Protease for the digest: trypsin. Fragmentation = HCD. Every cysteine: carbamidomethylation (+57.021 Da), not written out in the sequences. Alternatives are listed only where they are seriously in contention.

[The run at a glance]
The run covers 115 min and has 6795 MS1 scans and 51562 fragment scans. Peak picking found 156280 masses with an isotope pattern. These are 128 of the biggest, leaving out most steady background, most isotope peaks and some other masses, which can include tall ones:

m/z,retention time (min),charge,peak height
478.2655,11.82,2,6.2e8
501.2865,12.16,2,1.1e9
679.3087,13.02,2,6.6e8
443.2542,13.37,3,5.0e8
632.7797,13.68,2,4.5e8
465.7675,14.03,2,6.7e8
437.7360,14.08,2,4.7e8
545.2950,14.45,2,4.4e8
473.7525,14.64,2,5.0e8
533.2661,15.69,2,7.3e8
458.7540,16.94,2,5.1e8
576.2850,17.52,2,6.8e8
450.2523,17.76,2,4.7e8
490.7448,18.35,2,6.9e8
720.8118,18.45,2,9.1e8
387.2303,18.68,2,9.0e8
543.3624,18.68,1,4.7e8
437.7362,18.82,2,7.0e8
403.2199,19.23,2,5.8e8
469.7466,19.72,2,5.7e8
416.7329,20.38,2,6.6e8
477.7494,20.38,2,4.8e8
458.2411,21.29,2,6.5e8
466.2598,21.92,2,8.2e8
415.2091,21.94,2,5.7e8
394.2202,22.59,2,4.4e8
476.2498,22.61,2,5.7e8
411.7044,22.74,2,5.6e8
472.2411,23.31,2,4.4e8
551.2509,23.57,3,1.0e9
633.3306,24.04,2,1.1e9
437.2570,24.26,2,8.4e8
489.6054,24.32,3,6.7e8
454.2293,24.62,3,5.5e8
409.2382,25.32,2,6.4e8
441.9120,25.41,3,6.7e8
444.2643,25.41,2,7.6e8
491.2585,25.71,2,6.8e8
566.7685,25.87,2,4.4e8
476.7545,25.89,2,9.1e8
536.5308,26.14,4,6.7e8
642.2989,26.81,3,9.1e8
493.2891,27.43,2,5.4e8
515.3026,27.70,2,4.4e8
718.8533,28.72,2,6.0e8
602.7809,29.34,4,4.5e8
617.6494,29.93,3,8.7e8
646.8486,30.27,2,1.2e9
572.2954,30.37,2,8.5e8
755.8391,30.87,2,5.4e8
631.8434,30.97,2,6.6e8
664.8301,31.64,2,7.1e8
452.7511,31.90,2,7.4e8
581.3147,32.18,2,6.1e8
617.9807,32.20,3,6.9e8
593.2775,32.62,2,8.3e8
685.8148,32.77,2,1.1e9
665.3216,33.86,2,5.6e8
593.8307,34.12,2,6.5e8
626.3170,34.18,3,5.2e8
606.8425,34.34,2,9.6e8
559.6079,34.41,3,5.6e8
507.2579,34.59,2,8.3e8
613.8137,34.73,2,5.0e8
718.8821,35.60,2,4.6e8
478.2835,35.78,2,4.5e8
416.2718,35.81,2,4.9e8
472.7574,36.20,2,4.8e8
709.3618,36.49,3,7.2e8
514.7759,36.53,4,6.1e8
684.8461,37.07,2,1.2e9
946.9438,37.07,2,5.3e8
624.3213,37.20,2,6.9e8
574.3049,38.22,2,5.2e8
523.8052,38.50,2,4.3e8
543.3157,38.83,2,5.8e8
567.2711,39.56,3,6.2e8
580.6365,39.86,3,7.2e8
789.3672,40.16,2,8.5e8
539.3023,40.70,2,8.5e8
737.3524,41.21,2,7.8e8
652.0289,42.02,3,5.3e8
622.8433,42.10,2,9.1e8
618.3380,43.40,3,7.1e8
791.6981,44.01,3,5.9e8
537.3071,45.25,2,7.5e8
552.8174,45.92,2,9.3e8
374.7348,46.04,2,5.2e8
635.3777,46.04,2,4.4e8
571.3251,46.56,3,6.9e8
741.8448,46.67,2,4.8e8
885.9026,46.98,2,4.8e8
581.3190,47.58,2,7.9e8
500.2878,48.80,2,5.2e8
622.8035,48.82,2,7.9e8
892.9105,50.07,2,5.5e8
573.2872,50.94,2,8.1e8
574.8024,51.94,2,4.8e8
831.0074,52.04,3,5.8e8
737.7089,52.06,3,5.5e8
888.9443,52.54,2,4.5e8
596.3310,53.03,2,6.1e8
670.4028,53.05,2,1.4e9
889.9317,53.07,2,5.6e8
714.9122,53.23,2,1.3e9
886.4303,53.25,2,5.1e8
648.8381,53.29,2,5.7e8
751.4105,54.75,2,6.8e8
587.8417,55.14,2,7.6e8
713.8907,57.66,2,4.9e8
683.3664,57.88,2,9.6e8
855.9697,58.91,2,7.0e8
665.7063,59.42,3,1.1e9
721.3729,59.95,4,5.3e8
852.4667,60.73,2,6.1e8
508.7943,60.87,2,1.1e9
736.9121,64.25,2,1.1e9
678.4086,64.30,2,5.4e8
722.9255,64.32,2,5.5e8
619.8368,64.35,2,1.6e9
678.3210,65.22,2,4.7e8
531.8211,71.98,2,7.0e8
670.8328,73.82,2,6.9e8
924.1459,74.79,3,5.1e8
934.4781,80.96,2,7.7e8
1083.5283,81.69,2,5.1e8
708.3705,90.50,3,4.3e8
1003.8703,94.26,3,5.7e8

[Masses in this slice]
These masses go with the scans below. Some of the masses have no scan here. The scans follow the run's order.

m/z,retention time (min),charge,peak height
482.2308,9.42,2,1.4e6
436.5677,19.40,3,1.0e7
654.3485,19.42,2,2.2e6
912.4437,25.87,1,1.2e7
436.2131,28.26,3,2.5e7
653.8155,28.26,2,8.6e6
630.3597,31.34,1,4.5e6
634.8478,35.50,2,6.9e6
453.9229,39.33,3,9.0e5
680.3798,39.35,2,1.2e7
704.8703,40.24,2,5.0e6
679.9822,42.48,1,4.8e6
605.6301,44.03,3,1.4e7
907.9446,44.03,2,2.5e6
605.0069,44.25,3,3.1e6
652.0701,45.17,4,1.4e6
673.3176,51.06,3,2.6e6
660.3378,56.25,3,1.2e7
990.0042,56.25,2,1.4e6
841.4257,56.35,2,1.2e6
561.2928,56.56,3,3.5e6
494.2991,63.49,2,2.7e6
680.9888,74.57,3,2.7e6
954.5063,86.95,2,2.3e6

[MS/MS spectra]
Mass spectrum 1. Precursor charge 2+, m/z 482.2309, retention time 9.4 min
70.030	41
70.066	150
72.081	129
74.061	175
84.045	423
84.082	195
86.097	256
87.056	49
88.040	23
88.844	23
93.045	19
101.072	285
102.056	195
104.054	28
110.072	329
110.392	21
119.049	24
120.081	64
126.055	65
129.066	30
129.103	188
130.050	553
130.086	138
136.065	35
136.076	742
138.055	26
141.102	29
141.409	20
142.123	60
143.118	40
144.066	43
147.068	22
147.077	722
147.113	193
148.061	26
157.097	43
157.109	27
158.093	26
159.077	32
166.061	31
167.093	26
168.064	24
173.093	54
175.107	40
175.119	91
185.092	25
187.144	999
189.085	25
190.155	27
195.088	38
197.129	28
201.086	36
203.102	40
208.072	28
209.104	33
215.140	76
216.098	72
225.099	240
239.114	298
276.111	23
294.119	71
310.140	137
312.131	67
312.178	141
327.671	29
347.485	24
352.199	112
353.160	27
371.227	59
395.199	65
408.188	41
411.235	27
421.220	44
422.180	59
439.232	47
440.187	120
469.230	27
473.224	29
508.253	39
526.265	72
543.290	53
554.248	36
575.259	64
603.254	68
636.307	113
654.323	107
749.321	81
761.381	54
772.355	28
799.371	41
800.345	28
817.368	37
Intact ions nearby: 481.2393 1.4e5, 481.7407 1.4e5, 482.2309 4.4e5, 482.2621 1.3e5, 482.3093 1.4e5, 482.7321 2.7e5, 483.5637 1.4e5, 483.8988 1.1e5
Possible peptides: {"TISHSQYQ": "95%"}
Marked peaks:
m/z 74.061: a1
m/z 84.045: imm Q-NH3
m/z 86.097: imm L/I
m/z 101.072: imm Q
m/z 110.072: imm H
m/z 129.066: y1-H2O
m/z 130.050: y1-NH3
m/z 136.076: imm Y
m/z 147.077: y1
m/z 187.144: a2
m/z 197.129: b2-H2O
m/z 215.140: b2
m/z 216.098: internal-SQ
m/z 225.099: internal-SH
m/z 294.119: internal-SHS-H2O
m/z 310.140: y2
m/z 312.131: internal-SHS
m/z 353.160: internal-HSQ
m/z 411.235: a4
m/z 421.220: b4-H2O
m/z 439.232: b4
m/z 440.187: internal-SHSQ
m/z 473.224: prec-H2O++
m/z 508.253: b5-H2O
m/z 526.265: b5
m/z 636.307: b6-H2O
m/z 654.323: b6
m/z 749.321: y6
m/z 799.371: b7-H2O

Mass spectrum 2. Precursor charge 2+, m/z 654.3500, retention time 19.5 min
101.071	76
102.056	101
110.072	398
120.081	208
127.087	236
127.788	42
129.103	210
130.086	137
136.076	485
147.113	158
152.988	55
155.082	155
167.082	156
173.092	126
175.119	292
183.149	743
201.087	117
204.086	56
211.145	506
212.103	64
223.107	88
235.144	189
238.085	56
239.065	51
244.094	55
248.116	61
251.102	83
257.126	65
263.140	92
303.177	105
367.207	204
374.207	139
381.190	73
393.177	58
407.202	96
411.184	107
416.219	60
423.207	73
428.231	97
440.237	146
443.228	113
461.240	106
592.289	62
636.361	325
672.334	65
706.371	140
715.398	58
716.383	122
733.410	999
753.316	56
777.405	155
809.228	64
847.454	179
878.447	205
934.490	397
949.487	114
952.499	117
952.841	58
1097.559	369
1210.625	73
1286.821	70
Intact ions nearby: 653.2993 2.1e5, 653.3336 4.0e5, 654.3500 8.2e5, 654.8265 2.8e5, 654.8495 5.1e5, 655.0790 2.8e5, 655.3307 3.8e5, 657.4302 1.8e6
Possible peptides: {"PLYSNPPVHGAR": "99%"}
Marked peaks:
m/z 110.072: imm H
m/z 136.076: imm Y
m/z 175.119: y1
m/z 183.149: a2
m/z 211.145: b2
m/z 212.103: internal-NP
m/z 223.107: internal-YS-CO
m/z 251.102: internal-YS
m/z 303.177: y3
m/z 367.207: y7++
m/z 374.207: b3
m/z 423.207: y4-NH3
m/z 440.237: y4
m/z 443.228: b4-H2O
m/z 461.240: b4
m/z 636.361: y6
m/z 672.334: b6
m/z 716.383: y7-NH3
m/z 733.410: y7
m/z 847.454: y8
m/z 934.490: y9
m/z 1097.559: y10
m/z 1210.625: y11

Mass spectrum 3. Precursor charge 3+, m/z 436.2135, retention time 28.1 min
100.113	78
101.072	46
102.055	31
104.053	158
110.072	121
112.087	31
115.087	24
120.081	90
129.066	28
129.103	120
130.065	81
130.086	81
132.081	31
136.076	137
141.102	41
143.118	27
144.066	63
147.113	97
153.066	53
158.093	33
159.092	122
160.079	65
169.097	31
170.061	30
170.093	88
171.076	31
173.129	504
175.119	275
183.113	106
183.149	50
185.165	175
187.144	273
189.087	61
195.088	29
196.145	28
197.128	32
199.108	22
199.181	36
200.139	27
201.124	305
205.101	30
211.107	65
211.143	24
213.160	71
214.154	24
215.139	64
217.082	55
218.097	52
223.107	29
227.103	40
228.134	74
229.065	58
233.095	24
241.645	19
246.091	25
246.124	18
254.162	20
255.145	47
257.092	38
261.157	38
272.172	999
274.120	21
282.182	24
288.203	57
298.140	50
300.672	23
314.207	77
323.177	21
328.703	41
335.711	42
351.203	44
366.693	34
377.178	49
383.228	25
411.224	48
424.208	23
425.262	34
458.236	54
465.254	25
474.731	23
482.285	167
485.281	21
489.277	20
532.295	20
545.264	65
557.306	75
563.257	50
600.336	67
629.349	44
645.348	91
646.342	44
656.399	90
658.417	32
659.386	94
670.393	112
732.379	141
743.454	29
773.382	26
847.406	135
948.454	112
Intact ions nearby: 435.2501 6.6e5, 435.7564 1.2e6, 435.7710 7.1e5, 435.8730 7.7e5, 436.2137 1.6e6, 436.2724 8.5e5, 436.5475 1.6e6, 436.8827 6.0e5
Possible peptides: {"LNMTDSYGHIR": "99%"}
Marked peaks:
m/z 104.053: imm M
m/z 110.072: imm H
m/z 112.087: imm R-NH3
m/z 136.076: imm Y
m/z 158.093: y1-NH3
m/z 175.119: y1
m/z 200.139: a2
m/z 211.107: b2-NH3
m/z 228.134: b2
m/z 241.645: y4++
m/z 288.203: y2
m/z 323.177: y5++
m/z 366.693: y6++
m/z 424.208: y7++
m/z 425.262: y3
m/z 465.254: y4-NH3
m/z 474.731: y8++
m/z 482.285: y4
m/z 645.348: y5
m/z 732.379: y6
m/z 847.406: y7
m/z 948.454: y8
Further peaks fit a co-eluting peptide: SLLVADPR (2+, m/z 435.76): b2 201.124, y2 272.172, b3 314.207, y4 458.236, y5 557.306, y6 670.393

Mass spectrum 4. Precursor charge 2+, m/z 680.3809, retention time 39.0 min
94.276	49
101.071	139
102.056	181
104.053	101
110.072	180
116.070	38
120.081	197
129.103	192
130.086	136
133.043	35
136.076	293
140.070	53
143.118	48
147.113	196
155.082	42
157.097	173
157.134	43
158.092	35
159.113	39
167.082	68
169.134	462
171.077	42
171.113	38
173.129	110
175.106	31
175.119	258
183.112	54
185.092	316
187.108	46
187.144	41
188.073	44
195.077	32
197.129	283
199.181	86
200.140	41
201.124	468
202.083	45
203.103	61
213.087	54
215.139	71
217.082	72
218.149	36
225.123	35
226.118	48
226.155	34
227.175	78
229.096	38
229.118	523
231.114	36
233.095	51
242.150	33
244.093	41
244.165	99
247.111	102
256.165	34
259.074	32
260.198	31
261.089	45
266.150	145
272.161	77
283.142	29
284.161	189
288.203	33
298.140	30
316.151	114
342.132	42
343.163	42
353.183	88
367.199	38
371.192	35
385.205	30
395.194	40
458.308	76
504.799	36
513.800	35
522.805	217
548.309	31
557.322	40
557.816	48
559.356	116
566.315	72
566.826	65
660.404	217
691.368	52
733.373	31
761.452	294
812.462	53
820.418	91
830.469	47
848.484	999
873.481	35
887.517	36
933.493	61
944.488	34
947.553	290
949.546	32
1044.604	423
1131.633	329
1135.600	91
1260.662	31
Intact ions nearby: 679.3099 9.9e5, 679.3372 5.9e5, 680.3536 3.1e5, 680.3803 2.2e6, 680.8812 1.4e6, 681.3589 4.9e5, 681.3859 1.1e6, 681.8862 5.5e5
Possible peptides: {"VESPVSTTTGILR": "99%"}
Marked peaks:
m/z 102.056: imm E
m/z 143.118: internal-GI-CO
m/z 157.097: internal-SP-CO
m/z 158.092: y1-NH3
m/z 159.113: internal-VS-CO
m/z 167.082: internal-SP-H2O
m/z 169.134: internal-PV-CO
m/z 171.113: internal-GI
m/z 175.106: internal-TT-CO
m/z 175.119: y1
m/z 185.092: internal-SP
m/z 187.108: internal-VS
m/z 197.129: internal-PV
m/z 199.181: internal-IL-CO
m/z 201.124: a2
m/z 203.103: internal-TT
m/z 217.082: internal-ES
m/z 227.175: internal-IL
m/z 229.118: b2
m/z 266.150: internal-SPV-H2O
m/z 272.161: internal-TGI
m/z 284.161: internal-SPV
m/z 288.203: y2
m/z 298.140: b3-H2O
m/z 316.151: b3
m/z 371.192: internal-SPVS
m/z 385.205: internal-PVST
m/z 395.194: b4-H2O
m/z 458.308: y4
m/z 513.800: y10-H2O++
m/z 522.805: y10++
m/z 557.322: y11-H2O++
m/z 559.356: y5
m/z 660.404: y6
m/z 761.452: y7
m/z 830.469: y8-H2O
m/z 848.484: y8
m/z 947.553: y9
m/z 1044.604: y10
m/z 1131.633: y11

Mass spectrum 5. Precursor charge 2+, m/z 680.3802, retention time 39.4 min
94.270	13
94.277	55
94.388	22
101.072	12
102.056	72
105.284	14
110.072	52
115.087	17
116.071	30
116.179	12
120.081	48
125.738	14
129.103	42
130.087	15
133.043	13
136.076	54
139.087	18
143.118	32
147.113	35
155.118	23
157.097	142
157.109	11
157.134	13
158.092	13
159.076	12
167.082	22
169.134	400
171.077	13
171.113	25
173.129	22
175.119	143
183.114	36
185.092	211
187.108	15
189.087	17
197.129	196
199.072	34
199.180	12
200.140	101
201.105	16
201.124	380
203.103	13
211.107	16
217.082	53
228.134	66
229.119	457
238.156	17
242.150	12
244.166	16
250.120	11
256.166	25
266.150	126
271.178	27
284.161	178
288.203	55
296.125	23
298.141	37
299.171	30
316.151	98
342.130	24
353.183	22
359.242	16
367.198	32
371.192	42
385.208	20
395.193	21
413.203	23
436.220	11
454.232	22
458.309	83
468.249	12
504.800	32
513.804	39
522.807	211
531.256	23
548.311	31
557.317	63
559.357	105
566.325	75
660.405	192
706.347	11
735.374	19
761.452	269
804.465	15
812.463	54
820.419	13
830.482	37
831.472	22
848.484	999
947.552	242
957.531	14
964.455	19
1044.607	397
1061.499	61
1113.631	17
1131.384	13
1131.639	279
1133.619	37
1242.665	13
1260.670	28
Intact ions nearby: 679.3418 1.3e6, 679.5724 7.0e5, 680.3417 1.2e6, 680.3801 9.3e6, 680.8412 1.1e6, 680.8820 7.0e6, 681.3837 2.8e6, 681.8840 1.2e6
Same precursor as scan 4 and at about the same time. Shared peaks include scan 4's y5, y6, y7, y8, y9, y10, y10++ and y11.
Possible peptides: {"VESPVSTTTGILR": "99%"}
Marked peaks:
m/z 102.056: imm E
m/z 143.118: internal-GI-CO
m/z 157.097: internal-SP-CO
m/z 157.109: y1-H2O
m/z 158.092: y1-NH3
m/z 159.076: internal-TG
m/z 167.082: internal-SP-H2O
m/z 169.134: internal-PV-CO
m/z 171.077: internal-ST-H2O
m/z 171.113: internal-GI
m/z 175.119: y1
m/z 185.092: internal-SP
m/z 187.108: internal-VS
m/z 189.087: internal-ST
m/z 197.129: internal-PV
m/z 199.072: internal-ES-H2O
m/z 201.124: a2
m/z 203.103: internal-TT
m/z 211.107: b2-H2O
m/z 217.082: internal-ES
m/z 229.119: b2
m/z 266.150: internal-SPV-H2O
m/z 271.178: y2-NH3
m/z 284.161: internal-SPV
m/z 288.203: y2
m/z 298.141: b3-H2O
m/z 316.151: b3
m/z 371.192: internal-SPVS
m/z 385.208: a4
m/z 395.193: b4-H2O
m/z 413.203: b4
m/z 458.309: y4
m/z 513.804: y10-H2O++
m/z 522.807: y10++
m/z 557.317: y11-H2O++
m/z 559.357: y5
m/z 566.325: y11++
m/z 660.405: y6
m/z 761.452: y7
m/z 830.482: y8-H2O
m/z 848.484: y8
m/z 947.552: y9
m/z 1044.607: y10
m/z 1113.631: y11-H2O
m/z 1131.639: y11
m/z 1242.665: y12-H2O
m/z 1260.670: y12

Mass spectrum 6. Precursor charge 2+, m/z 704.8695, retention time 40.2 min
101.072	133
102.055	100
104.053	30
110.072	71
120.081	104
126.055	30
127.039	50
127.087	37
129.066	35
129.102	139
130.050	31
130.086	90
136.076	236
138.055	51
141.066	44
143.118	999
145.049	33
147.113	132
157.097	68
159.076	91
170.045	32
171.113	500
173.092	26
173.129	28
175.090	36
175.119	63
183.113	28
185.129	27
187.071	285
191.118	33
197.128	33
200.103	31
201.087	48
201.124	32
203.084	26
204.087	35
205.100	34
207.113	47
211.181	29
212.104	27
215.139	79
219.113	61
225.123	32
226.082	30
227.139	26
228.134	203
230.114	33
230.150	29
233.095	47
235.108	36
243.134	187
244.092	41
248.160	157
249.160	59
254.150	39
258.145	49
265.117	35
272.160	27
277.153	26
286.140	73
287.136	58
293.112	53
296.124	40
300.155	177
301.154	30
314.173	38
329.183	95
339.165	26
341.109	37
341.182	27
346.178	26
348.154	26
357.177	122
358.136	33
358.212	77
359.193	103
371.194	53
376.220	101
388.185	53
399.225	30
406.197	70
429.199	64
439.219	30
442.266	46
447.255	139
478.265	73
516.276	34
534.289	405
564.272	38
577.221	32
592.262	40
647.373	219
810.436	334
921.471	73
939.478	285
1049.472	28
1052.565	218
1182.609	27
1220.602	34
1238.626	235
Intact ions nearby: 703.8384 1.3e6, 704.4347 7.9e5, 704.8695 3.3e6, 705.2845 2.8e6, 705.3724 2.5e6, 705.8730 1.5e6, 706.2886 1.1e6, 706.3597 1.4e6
Possible peptides: no reliable match

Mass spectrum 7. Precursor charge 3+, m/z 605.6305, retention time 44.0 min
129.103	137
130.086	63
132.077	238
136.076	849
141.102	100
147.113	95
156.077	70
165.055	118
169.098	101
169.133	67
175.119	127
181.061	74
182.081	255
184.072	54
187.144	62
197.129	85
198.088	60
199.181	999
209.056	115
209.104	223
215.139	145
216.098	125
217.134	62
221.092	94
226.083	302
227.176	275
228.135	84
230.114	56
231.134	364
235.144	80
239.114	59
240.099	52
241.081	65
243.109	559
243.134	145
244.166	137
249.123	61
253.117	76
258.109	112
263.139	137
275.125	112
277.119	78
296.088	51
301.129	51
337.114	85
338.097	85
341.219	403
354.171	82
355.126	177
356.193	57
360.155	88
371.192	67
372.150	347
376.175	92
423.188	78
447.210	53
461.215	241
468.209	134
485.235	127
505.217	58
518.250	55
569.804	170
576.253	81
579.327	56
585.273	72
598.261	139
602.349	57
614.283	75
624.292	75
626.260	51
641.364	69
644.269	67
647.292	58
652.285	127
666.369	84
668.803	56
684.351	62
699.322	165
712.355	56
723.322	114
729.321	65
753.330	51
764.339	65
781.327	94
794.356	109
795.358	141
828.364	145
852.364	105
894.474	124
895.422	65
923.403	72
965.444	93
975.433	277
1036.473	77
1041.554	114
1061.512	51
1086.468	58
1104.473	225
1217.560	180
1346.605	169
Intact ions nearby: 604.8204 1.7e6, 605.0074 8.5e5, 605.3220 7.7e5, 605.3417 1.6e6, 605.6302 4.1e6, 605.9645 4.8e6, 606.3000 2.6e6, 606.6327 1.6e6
Possible peptides: {"LLNQELEFETHHAAY": "99%"}
Marked peaks:
m/z 136.076: imm Y
m/z 182.081: y1
m/z 199.181: a2
m/z 227.176: b2
m/z 253.117: y2
m/z 341.219: b3
m/z 356.193: internal-LNQ
m/z 371.192: internal-QEL
m/z 372.150: internal-NQE
m/z 376.175: internal-THH
m/z 447.210: internal-THHA
m/z 461.215: y4
m/z 485.235: internal-LNQE
m/z 505.217: internal-ETHH
m/z 699.322: y6
m/z 729.321: y12-NH3++
m/z 828.364: y7
m/z 975.433: y8
m/z 1086.468: y9-H2O
m/z 1104.473: y9
m/z 1217.560: y10
m/z 1346.605: y11

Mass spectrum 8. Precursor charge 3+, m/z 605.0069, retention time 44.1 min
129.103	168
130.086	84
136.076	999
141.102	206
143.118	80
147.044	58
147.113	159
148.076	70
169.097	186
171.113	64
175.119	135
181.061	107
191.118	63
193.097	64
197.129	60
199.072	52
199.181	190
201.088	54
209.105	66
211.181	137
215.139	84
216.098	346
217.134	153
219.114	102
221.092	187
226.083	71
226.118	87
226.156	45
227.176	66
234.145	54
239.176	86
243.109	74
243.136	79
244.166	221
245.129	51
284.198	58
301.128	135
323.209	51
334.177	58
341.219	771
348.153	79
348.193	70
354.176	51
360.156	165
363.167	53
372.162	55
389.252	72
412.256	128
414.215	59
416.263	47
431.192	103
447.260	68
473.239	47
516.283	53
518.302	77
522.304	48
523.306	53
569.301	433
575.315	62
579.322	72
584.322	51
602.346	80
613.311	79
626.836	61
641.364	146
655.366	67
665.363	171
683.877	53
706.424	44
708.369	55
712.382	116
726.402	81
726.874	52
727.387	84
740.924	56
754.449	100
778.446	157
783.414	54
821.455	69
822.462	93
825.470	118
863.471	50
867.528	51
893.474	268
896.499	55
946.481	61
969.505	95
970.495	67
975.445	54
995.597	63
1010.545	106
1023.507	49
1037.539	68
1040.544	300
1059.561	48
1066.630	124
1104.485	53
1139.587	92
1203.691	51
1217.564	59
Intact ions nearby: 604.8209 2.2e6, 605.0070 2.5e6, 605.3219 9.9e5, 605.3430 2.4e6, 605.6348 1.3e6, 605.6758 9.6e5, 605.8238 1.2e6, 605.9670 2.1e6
Possible peptides: {"YGLIYHAQLITQAPPK": "99%"}
Marked peaks:
m/z 129.103: y1-H2O
m/z 130.086: y1-NH3
m/z 136.076: imm Y
m/z 147.113: y1
m/z 171.113: y3++
m/z 193.097: a2
m/z 221.092: b2
m/z 226.156: y2-H2O
m/z 244.166: y2
m/z 284.198: internal-GLI
m/z 323.209: y3-H2O
m/z 334.177: b3
m/z 341.219: y3
m/z 412.256: y4
m/z 414.215: internal-IYH
m/z 447.260: b4
m/z 602.346: y11++
m/z 641.364: y6
m/z 683.877: y12++
m/z 754.449: y7
m/z 825.470: y15++
m/z 867.528: y8
m/z 946.481: b8
m/z 995.597: y9
m/z 1059.561: b9
m/z 1066.630: y10
m/z 1203.691: y11

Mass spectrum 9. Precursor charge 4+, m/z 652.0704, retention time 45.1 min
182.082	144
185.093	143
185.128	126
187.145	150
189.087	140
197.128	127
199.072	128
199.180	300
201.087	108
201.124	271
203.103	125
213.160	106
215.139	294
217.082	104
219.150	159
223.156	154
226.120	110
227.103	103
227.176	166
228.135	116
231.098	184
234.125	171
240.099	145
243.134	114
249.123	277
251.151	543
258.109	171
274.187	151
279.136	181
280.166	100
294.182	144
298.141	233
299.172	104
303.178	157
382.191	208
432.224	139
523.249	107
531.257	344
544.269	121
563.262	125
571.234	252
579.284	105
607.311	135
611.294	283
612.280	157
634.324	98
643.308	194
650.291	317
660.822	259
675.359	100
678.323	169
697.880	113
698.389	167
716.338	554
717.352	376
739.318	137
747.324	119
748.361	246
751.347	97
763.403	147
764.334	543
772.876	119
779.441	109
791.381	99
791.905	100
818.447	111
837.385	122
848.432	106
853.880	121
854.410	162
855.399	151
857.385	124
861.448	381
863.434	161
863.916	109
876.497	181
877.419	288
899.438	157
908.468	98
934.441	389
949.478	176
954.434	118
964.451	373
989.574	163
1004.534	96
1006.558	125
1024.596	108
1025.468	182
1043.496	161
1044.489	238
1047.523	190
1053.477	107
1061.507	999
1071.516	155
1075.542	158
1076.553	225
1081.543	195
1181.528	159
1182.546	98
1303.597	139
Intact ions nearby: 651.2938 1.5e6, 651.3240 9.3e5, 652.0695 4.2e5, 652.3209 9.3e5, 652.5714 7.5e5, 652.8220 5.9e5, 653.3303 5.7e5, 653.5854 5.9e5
Possible peptides: {"IHMAASHLPESEQIPSLNSMEQR": "99%"}
Marked peaks:
m/z 223.156: a2
m/z 251.151: b2
m/z 303.178: y2
m/z 382.191: b3
m/z 432.224: y3
m/z 531.257: y9++
m/z 544.269: b10++
m/z 563.262: y4
m/z 571.234: internal-PESEQ
m/z 579.284: y10-NH3++
m/z 611.294: b6
m/z 643.308: b12-H2O++
m/z 650.291: y5
m/z 716.338: b13++
m/z 748.361: b7
m/z 751.347: y13-NH3++
m/z 764.334: y6
m/z 772.876: b14++
m/z 861.448: b8
m/z 863.916: y15-H2O++
m/z 877.419: y7
m/z 964.451: y8
m/z 1043.496: y9-H2O
m/z 1044.489: y9-NH3
m/z 1061.507: y9
m/z 1303.597: b12

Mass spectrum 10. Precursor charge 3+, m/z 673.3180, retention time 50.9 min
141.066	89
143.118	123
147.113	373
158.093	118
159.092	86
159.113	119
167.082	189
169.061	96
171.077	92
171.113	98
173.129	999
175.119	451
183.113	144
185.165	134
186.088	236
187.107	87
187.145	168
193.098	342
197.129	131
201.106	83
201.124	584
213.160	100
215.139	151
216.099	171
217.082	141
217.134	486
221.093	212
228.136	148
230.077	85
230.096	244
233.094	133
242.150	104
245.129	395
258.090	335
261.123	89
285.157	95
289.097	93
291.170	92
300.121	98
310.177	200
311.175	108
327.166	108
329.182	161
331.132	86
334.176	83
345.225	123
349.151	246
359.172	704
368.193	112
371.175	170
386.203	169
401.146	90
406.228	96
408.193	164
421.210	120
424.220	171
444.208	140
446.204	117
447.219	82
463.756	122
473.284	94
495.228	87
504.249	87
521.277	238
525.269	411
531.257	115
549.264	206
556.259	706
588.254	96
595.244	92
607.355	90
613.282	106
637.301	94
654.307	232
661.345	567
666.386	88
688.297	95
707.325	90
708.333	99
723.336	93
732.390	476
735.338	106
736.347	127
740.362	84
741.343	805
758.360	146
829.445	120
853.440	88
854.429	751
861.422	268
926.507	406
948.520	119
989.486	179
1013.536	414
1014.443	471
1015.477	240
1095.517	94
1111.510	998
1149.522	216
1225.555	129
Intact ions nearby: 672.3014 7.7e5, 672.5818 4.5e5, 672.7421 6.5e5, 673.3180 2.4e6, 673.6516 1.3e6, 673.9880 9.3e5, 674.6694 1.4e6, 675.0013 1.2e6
Possible peptides: {"SLQGYPFNPCLSETNYK": "99%"}
Marked peaks:
m/z 147.113: y1
m/z 173.129: a2
m/z 183.113: b2-H2O
m/z 201.124: b2
m/z 310.177: y2
m/z 311.175: b3-H2O
m/z 329.182: b3
m/z 349.151: internal-QGY
m/z 359.172: internal-PFN
m/z 368.193: b4-H2O
m/z 371.175: y6++
m/z 386.203: b4
m/z 408.193: internal-YPF
m/z 424.220: y3
m/z 446.204: internal-QGYP
m/z 525.269: y4
m/z 531.257: b5-H2O
m/z 549.264: b5
m/z 556.259: y9++
m/z 613.282: y10++
m/z 654.307: y5
m/z 688.297: internal-PCLSET
m/z 723.336: y6-H2O
m/z 735.338: y12++
m/z 741.343: y6
m/z 854.429: y7
m/z 1111.510: y9
m/z 1225.555: y10
Further peaks fit a co-eluting peptide: GYISPYFITSAK (2+, m/z 673.86): b2 221.093, b3 334.176, y4 406.228, b4 421.210, y6 666.386, y7 829.445, y9 1013.536

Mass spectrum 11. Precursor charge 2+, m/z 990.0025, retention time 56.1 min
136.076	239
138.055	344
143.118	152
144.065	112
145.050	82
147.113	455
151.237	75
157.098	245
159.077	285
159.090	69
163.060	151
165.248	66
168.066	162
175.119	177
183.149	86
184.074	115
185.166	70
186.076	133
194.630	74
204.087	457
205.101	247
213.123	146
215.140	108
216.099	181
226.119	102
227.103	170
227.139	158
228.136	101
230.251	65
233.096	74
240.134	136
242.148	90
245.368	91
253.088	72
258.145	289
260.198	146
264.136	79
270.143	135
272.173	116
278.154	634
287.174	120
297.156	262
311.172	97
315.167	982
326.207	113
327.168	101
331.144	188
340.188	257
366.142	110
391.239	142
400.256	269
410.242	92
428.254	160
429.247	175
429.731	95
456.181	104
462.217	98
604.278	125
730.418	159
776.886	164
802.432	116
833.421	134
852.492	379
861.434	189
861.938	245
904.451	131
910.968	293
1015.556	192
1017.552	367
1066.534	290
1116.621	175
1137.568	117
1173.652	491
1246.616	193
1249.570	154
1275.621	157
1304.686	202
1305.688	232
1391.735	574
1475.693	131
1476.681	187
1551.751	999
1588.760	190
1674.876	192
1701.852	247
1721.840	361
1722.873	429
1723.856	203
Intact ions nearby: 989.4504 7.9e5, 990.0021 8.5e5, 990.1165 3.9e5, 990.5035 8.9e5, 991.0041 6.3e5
Possible peptides: {"SAVGICSMGVMRPELIMK": "99%"}
Marked peaks:
m/z 147.113: y1
m/z 157.098: internal-VG
m/z 159.077: b2
m/z 227.103: internal-PE
m/z 228.136: internal-AVG
m/z 240.134: b3-H2O
m/z 258.145: b3
m/z 278.154: y2
m/z 287.174: a4
m/z 297.156: b4-H2O
m/z 315.167: b4
m/z 331.144: internal-GIC
m/z 340.188: internal-PEL
m/z 391.239: y3
m/z 400.256: a5
m/z 410.242: b5-H2O
m/z 428.254: b5
m/z 730.418: y6
m/z 861.434: y15++
m/z 861.938: y15++ 13C
m/z 910.968: y16++
m/z 1017.552: y8
m/z 1116.621: y9
m/z 1173.652: y10
m/z 1304.686: y11
m/z 1305.688: y11 13C
m/z 1391.735: y12
m/z 1475.693: b14
m/z 1551.751: y13
m/z 1588.760: b15
m/z 1701.852: b16

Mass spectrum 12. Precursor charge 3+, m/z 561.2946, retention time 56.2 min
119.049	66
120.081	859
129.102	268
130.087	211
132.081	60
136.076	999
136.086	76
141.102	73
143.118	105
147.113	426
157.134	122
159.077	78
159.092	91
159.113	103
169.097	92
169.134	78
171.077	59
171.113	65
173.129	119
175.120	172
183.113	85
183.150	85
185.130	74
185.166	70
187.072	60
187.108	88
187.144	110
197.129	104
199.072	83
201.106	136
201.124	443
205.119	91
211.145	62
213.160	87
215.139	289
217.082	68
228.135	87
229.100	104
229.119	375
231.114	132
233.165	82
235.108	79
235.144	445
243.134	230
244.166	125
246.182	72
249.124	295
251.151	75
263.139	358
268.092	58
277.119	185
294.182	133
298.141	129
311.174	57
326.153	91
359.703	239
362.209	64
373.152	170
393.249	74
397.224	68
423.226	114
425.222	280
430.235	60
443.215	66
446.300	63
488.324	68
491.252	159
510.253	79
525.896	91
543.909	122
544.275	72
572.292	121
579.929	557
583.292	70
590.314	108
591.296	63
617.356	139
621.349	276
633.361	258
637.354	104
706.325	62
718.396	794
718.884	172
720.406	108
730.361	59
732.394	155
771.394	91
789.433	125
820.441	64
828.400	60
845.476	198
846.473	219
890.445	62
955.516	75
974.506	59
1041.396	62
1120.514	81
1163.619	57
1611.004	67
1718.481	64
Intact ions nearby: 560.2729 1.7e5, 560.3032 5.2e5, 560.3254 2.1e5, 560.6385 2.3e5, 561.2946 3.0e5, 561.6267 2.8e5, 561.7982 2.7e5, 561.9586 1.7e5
Possible peptides: {"YVVEVDTSAPPMVFK": "90%"}
Marked peaks:
m/z 120.081: imm F
m/z 129.102: y1-H2O
m/z 130.087: y1-NH3
m/z 136.076: imm Y
m/z 147.113: y1
m/z 197.129: y3++
m/z 235.144: a2
m/z 263.139: b2
m/z 294.182: y2
m/z 311.174: y5++
m/z 326.153: internal-PPM
m/z 359.703: y6++
m/z 362.209: b3
m/z 393.249: y3
m/z 425.222: internal-PPMV
m/z 443.215: internal-VEVD
m/z 491.252: b4
m/z 572.292: internal-PPMVF
m/z 590.314: b5
m/z 621.349: y5
m/z 718.396: y6
m/z 789.433: y7

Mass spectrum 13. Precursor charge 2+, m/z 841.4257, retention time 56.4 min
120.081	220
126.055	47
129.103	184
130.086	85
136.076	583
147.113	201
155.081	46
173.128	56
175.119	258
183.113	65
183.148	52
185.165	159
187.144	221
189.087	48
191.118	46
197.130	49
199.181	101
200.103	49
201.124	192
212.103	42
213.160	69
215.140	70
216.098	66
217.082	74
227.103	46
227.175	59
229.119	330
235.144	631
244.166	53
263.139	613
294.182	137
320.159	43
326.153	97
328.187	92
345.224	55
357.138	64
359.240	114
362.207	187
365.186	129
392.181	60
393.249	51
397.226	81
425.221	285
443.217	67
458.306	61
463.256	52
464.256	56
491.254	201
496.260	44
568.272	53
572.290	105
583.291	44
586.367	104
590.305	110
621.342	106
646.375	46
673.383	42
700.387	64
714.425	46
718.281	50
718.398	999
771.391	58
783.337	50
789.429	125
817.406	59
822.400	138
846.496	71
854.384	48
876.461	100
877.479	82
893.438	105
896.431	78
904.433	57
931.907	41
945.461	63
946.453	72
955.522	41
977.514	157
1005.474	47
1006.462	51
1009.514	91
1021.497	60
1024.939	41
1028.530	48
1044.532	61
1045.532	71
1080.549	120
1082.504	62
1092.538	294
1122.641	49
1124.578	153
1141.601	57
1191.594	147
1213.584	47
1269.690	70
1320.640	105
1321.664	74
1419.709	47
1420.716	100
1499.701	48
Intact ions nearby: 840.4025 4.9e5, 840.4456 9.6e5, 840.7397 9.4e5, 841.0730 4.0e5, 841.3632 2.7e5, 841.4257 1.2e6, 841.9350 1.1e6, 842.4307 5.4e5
Same neutral mass as scan 12, in a different charge state and at about the same time. Recurring here: scan 12's b3, b4, y1, y2, y3, y5, y6 and y7.
Possible peptides: {"YVVEVDTSAPPMVFK": "90%"}
Marked peaks:
m/z 120.081: imm F
m/z 129.103: y1-H2O
m/z 130.086: y1-NH3
m/z 136.076: imm Y
m/z 147.113: y1
m/z 189.087: internal-TS
m/z 201.124: internal-VE-CO
m/z 217.082: internal-DT
m/z 229.119: internal-VE
m/z 235.144: a2
m/z 263.139: b2
m/z 294.182: y2
m/z 326.153: internal-PPM
m/z 328.187: internal-VVE
m/z 362.207: b3
m/z 393.249: y3
m/z 425.221: internal-PPMV
m/z 463.256: a4
m/z 491.254: b4
m/z 572.290: internal-PPMVF
m/z 621.342: y5
m/z 718.398: y6
m/z 789.429: y7
m/z 876.461: y8
m/z 893.438: b8
m/z 946.453: b9-H2O
m/z 977.514: y9
m/z 1092.538: y10
m/z 1191.594: y11
m/z 1320.640: y12
m/z 1419.709: y13
Further peaks fit a co-eluting peptide: LISGEHMGALAMSEAQAGSDVVSMK (3+, m/z 840.41): b2 227.175, y3 365.186, y4 464.256, y8 822.400, b9 896.431, b10 1009.514, y10 1021.497, b11 1080.549

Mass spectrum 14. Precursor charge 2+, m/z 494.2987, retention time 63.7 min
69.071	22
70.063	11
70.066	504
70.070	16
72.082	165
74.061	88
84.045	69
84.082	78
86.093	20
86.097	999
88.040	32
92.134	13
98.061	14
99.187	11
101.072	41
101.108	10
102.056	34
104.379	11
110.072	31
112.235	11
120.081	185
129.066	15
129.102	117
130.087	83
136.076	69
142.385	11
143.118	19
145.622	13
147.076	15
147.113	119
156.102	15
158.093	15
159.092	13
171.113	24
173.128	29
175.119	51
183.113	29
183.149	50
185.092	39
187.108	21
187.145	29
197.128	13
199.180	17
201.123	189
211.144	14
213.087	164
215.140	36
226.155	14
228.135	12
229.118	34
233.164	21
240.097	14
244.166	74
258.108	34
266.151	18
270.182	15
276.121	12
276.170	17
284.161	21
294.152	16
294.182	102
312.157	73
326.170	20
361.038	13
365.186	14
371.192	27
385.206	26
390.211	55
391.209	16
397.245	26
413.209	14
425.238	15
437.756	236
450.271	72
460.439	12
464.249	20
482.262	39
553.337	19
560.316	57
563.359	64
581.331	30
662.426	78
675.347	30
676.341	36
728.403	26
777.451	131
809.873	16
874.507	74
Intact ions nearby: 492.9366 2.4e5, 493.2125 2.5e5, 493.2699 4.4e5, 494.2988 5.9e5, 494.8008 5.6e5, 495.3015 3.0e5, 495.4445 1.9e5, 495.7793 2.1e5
Possible peptides: {"LPDVLGVFK": "99%"}
Marked peaks:
m/z 70.066: imm P
m/z 72.082: imm V
m/z 84.082: imm K-NH3
m/z 86.097: imm L/I
m/z 88.040: imm D
m/z 101.108: imm K
m/z 120.081: imm F
m/z 129.102: y1-H2O
m/z 130.087: y1-NH3
m/z 143.118: internal-LG-CO
m/z 147.113: y1
m/z 171.113: internal-LG
m/z 183.149: a2
m/z 185.092: internal-PD-CO
m/z 211.144: b2
m/z 213.087: internal-PD
m/z 270.182: internal-VLG
m/z 276.170: y2-H2O
m/z 294.182: y2
m/z 312.157: internal-PDV
m/z 326.170: b3
m/z 385.206: internal-DVLG
m/z 397.245: a4
m/z 425.238: b4
m/z 437.756: y8++
m/z 450.271: y4
m/z 482.262: internal-PDVLG
m/z 563.359: y5
m/z 581.331: internal-PDVLGV
m/z 662.426: y6
m/z 777.451: y7
m/z 874.507: y8

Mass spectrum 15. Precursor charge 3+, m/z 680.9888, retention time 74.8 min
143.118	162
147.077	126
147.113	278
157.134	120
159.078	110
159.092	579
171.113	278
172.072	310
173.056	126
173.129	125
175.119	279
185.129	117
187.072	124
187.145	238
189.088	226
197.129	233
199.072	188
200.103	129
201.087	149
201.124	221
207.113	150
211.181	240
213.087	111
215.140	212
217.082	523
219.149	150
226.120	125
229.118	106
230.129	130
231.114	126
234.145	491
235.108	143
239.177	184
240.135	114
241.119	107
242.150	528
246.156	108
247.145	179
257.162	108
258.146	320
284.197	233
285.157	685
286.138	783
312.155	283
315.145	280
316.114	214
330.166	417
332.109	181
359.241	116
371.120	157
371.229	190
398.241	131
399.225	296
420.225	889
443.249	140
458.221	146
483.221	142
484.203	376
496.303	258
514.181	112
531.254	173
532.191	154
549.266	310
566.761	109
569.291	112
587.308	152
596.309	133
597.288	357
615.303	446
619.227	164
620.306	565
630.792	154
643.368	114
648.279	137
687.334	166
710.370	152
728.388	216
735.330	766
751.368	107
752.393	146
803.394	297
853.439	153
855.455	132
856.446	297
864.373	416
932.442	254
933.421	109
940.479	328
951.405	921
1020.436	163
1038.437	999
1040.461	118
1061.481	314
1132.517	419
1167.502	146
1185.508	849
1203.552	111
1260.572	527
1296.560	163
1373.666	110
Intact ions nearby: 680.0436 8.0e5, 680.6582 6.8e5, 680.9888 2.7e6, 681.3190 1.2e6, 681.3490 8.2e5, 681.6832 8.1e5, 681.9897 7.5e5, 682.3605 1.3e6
Possible peptides: no peptide assigned

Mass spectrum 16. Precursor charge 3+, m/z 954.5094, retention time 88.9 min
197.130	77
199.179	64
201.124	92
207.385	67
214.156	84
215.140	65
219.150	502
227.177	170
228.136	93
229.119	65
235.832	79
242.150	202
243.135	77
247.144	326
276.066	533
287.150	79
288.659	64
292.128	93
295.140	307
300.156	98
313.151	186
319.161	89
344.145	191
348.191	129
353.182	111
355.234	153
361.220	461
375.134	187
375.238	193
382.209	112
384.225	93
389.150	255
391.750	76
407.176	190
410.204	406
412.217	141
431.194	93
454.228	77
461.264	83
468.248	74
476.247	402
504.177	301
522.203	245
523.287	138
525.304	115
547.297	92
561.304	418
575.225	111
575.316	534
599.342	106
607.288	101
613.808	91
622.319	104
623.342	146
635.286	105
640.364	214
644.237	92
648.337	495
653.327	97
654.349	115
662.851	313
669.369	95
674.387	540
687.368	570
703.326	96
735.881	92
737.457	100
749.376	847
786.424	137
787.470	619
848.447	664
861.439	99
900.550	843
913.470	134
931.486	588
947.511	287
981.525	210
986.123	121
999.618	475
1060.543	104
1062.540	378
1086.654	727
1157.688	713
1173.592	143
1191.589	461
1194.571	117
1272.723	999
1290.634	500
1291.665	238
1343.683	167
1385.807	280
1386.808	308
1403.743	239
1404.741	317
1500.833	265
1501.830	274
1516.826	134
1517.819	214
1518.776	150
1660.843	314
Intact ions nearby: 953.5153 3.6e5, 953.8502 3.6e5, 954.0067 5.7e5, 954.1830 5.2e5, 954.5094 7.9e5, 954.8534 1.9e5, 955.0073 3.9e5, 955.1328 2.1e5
Possible peptides: {"QLIEGVYQPGGTVLLVEDVVTSGESIR at M+3": "80%", "QLIEGVYQ[Deamidated]PGGTVLLVEDVVTSGESIR at M+2": "10%"}
Either deamidation, or the instrument picked a heavier isotope.
Marked peaks for the leading candidate:
m/z 214.156: a2
m/z 242.150: b2
m/z 300.156: internal-IEG
m/z 313.151: internal-PGGT
m/z 344.145: internal-VED
m/z 355.234: b3
m/z 375.238: y3
m/z 412.217: internal-PGGTV
m/z 523.287: b5-H2O
m/z 525.304: internal-PGGTVL
m/z 561.304: y5
m/z 623.342: b6-NH3
m/z 640.364: b6
m/z 648.337: y6
m/z 749.376: y7
m/z 848.447: y8
m/z 913.470: b8-H2O
m/z 931.486: b8
m/z 947.511: y9
m/z 1062.540: y10
m/z 1173.592: y11-H2O
m/z 1191.589: y11
m/z 1290.634: y12
m/z 1403.743: y13
m/z 1404.741: y13 13C
m/z 1516.826: y14
m/z 1517.819: y14 13C

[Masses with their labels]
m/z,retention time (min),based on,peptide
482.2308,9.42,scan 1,TISHSQYQ
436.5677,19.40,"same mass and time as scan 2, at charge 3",PLYSNPPVHGAR
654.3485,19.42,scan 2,PLYSNPPVHGAR
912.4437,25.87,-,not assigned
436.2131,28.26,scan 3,LNMTDSYGHIR
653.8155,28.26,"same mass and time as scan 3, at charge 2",LNMTDSYGHIR
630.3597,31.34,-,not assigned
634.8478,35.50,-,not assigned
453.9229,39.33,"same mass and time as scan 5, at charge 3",VESPVSTTTGILR
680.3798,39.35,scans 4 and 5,VESPVSTTTGILR
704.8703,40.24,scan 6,not assigned
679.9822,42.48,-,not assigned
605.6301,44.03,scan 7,LLNQELEFETHHAAY
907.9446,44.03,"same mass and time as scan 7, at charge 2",LLNQELEFETHHAAY
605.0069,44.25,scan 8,YGLIYHAQLITQAPPK
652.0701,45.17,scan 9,IHMAASHLPESEQIPSLNSMEQR
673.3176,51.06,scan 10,SLQGYPFNPCLSETNYK
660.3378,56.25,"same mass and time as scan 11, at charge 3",SAVGICSMGVMRPELIMK
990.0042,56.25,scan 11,SAVGICSMGVMRPELIMK
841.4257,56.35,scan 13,YVVEVDTSAPPMVFK
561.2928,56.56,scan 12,YVVEVDTSAPPMVFK
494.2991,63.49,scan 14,LPDVLGVFK
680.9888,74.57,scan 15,not assigned
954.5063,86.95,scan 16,QLIEGVYQPGGTVLLVEDVVTSGESIR at M+3 (uncertain)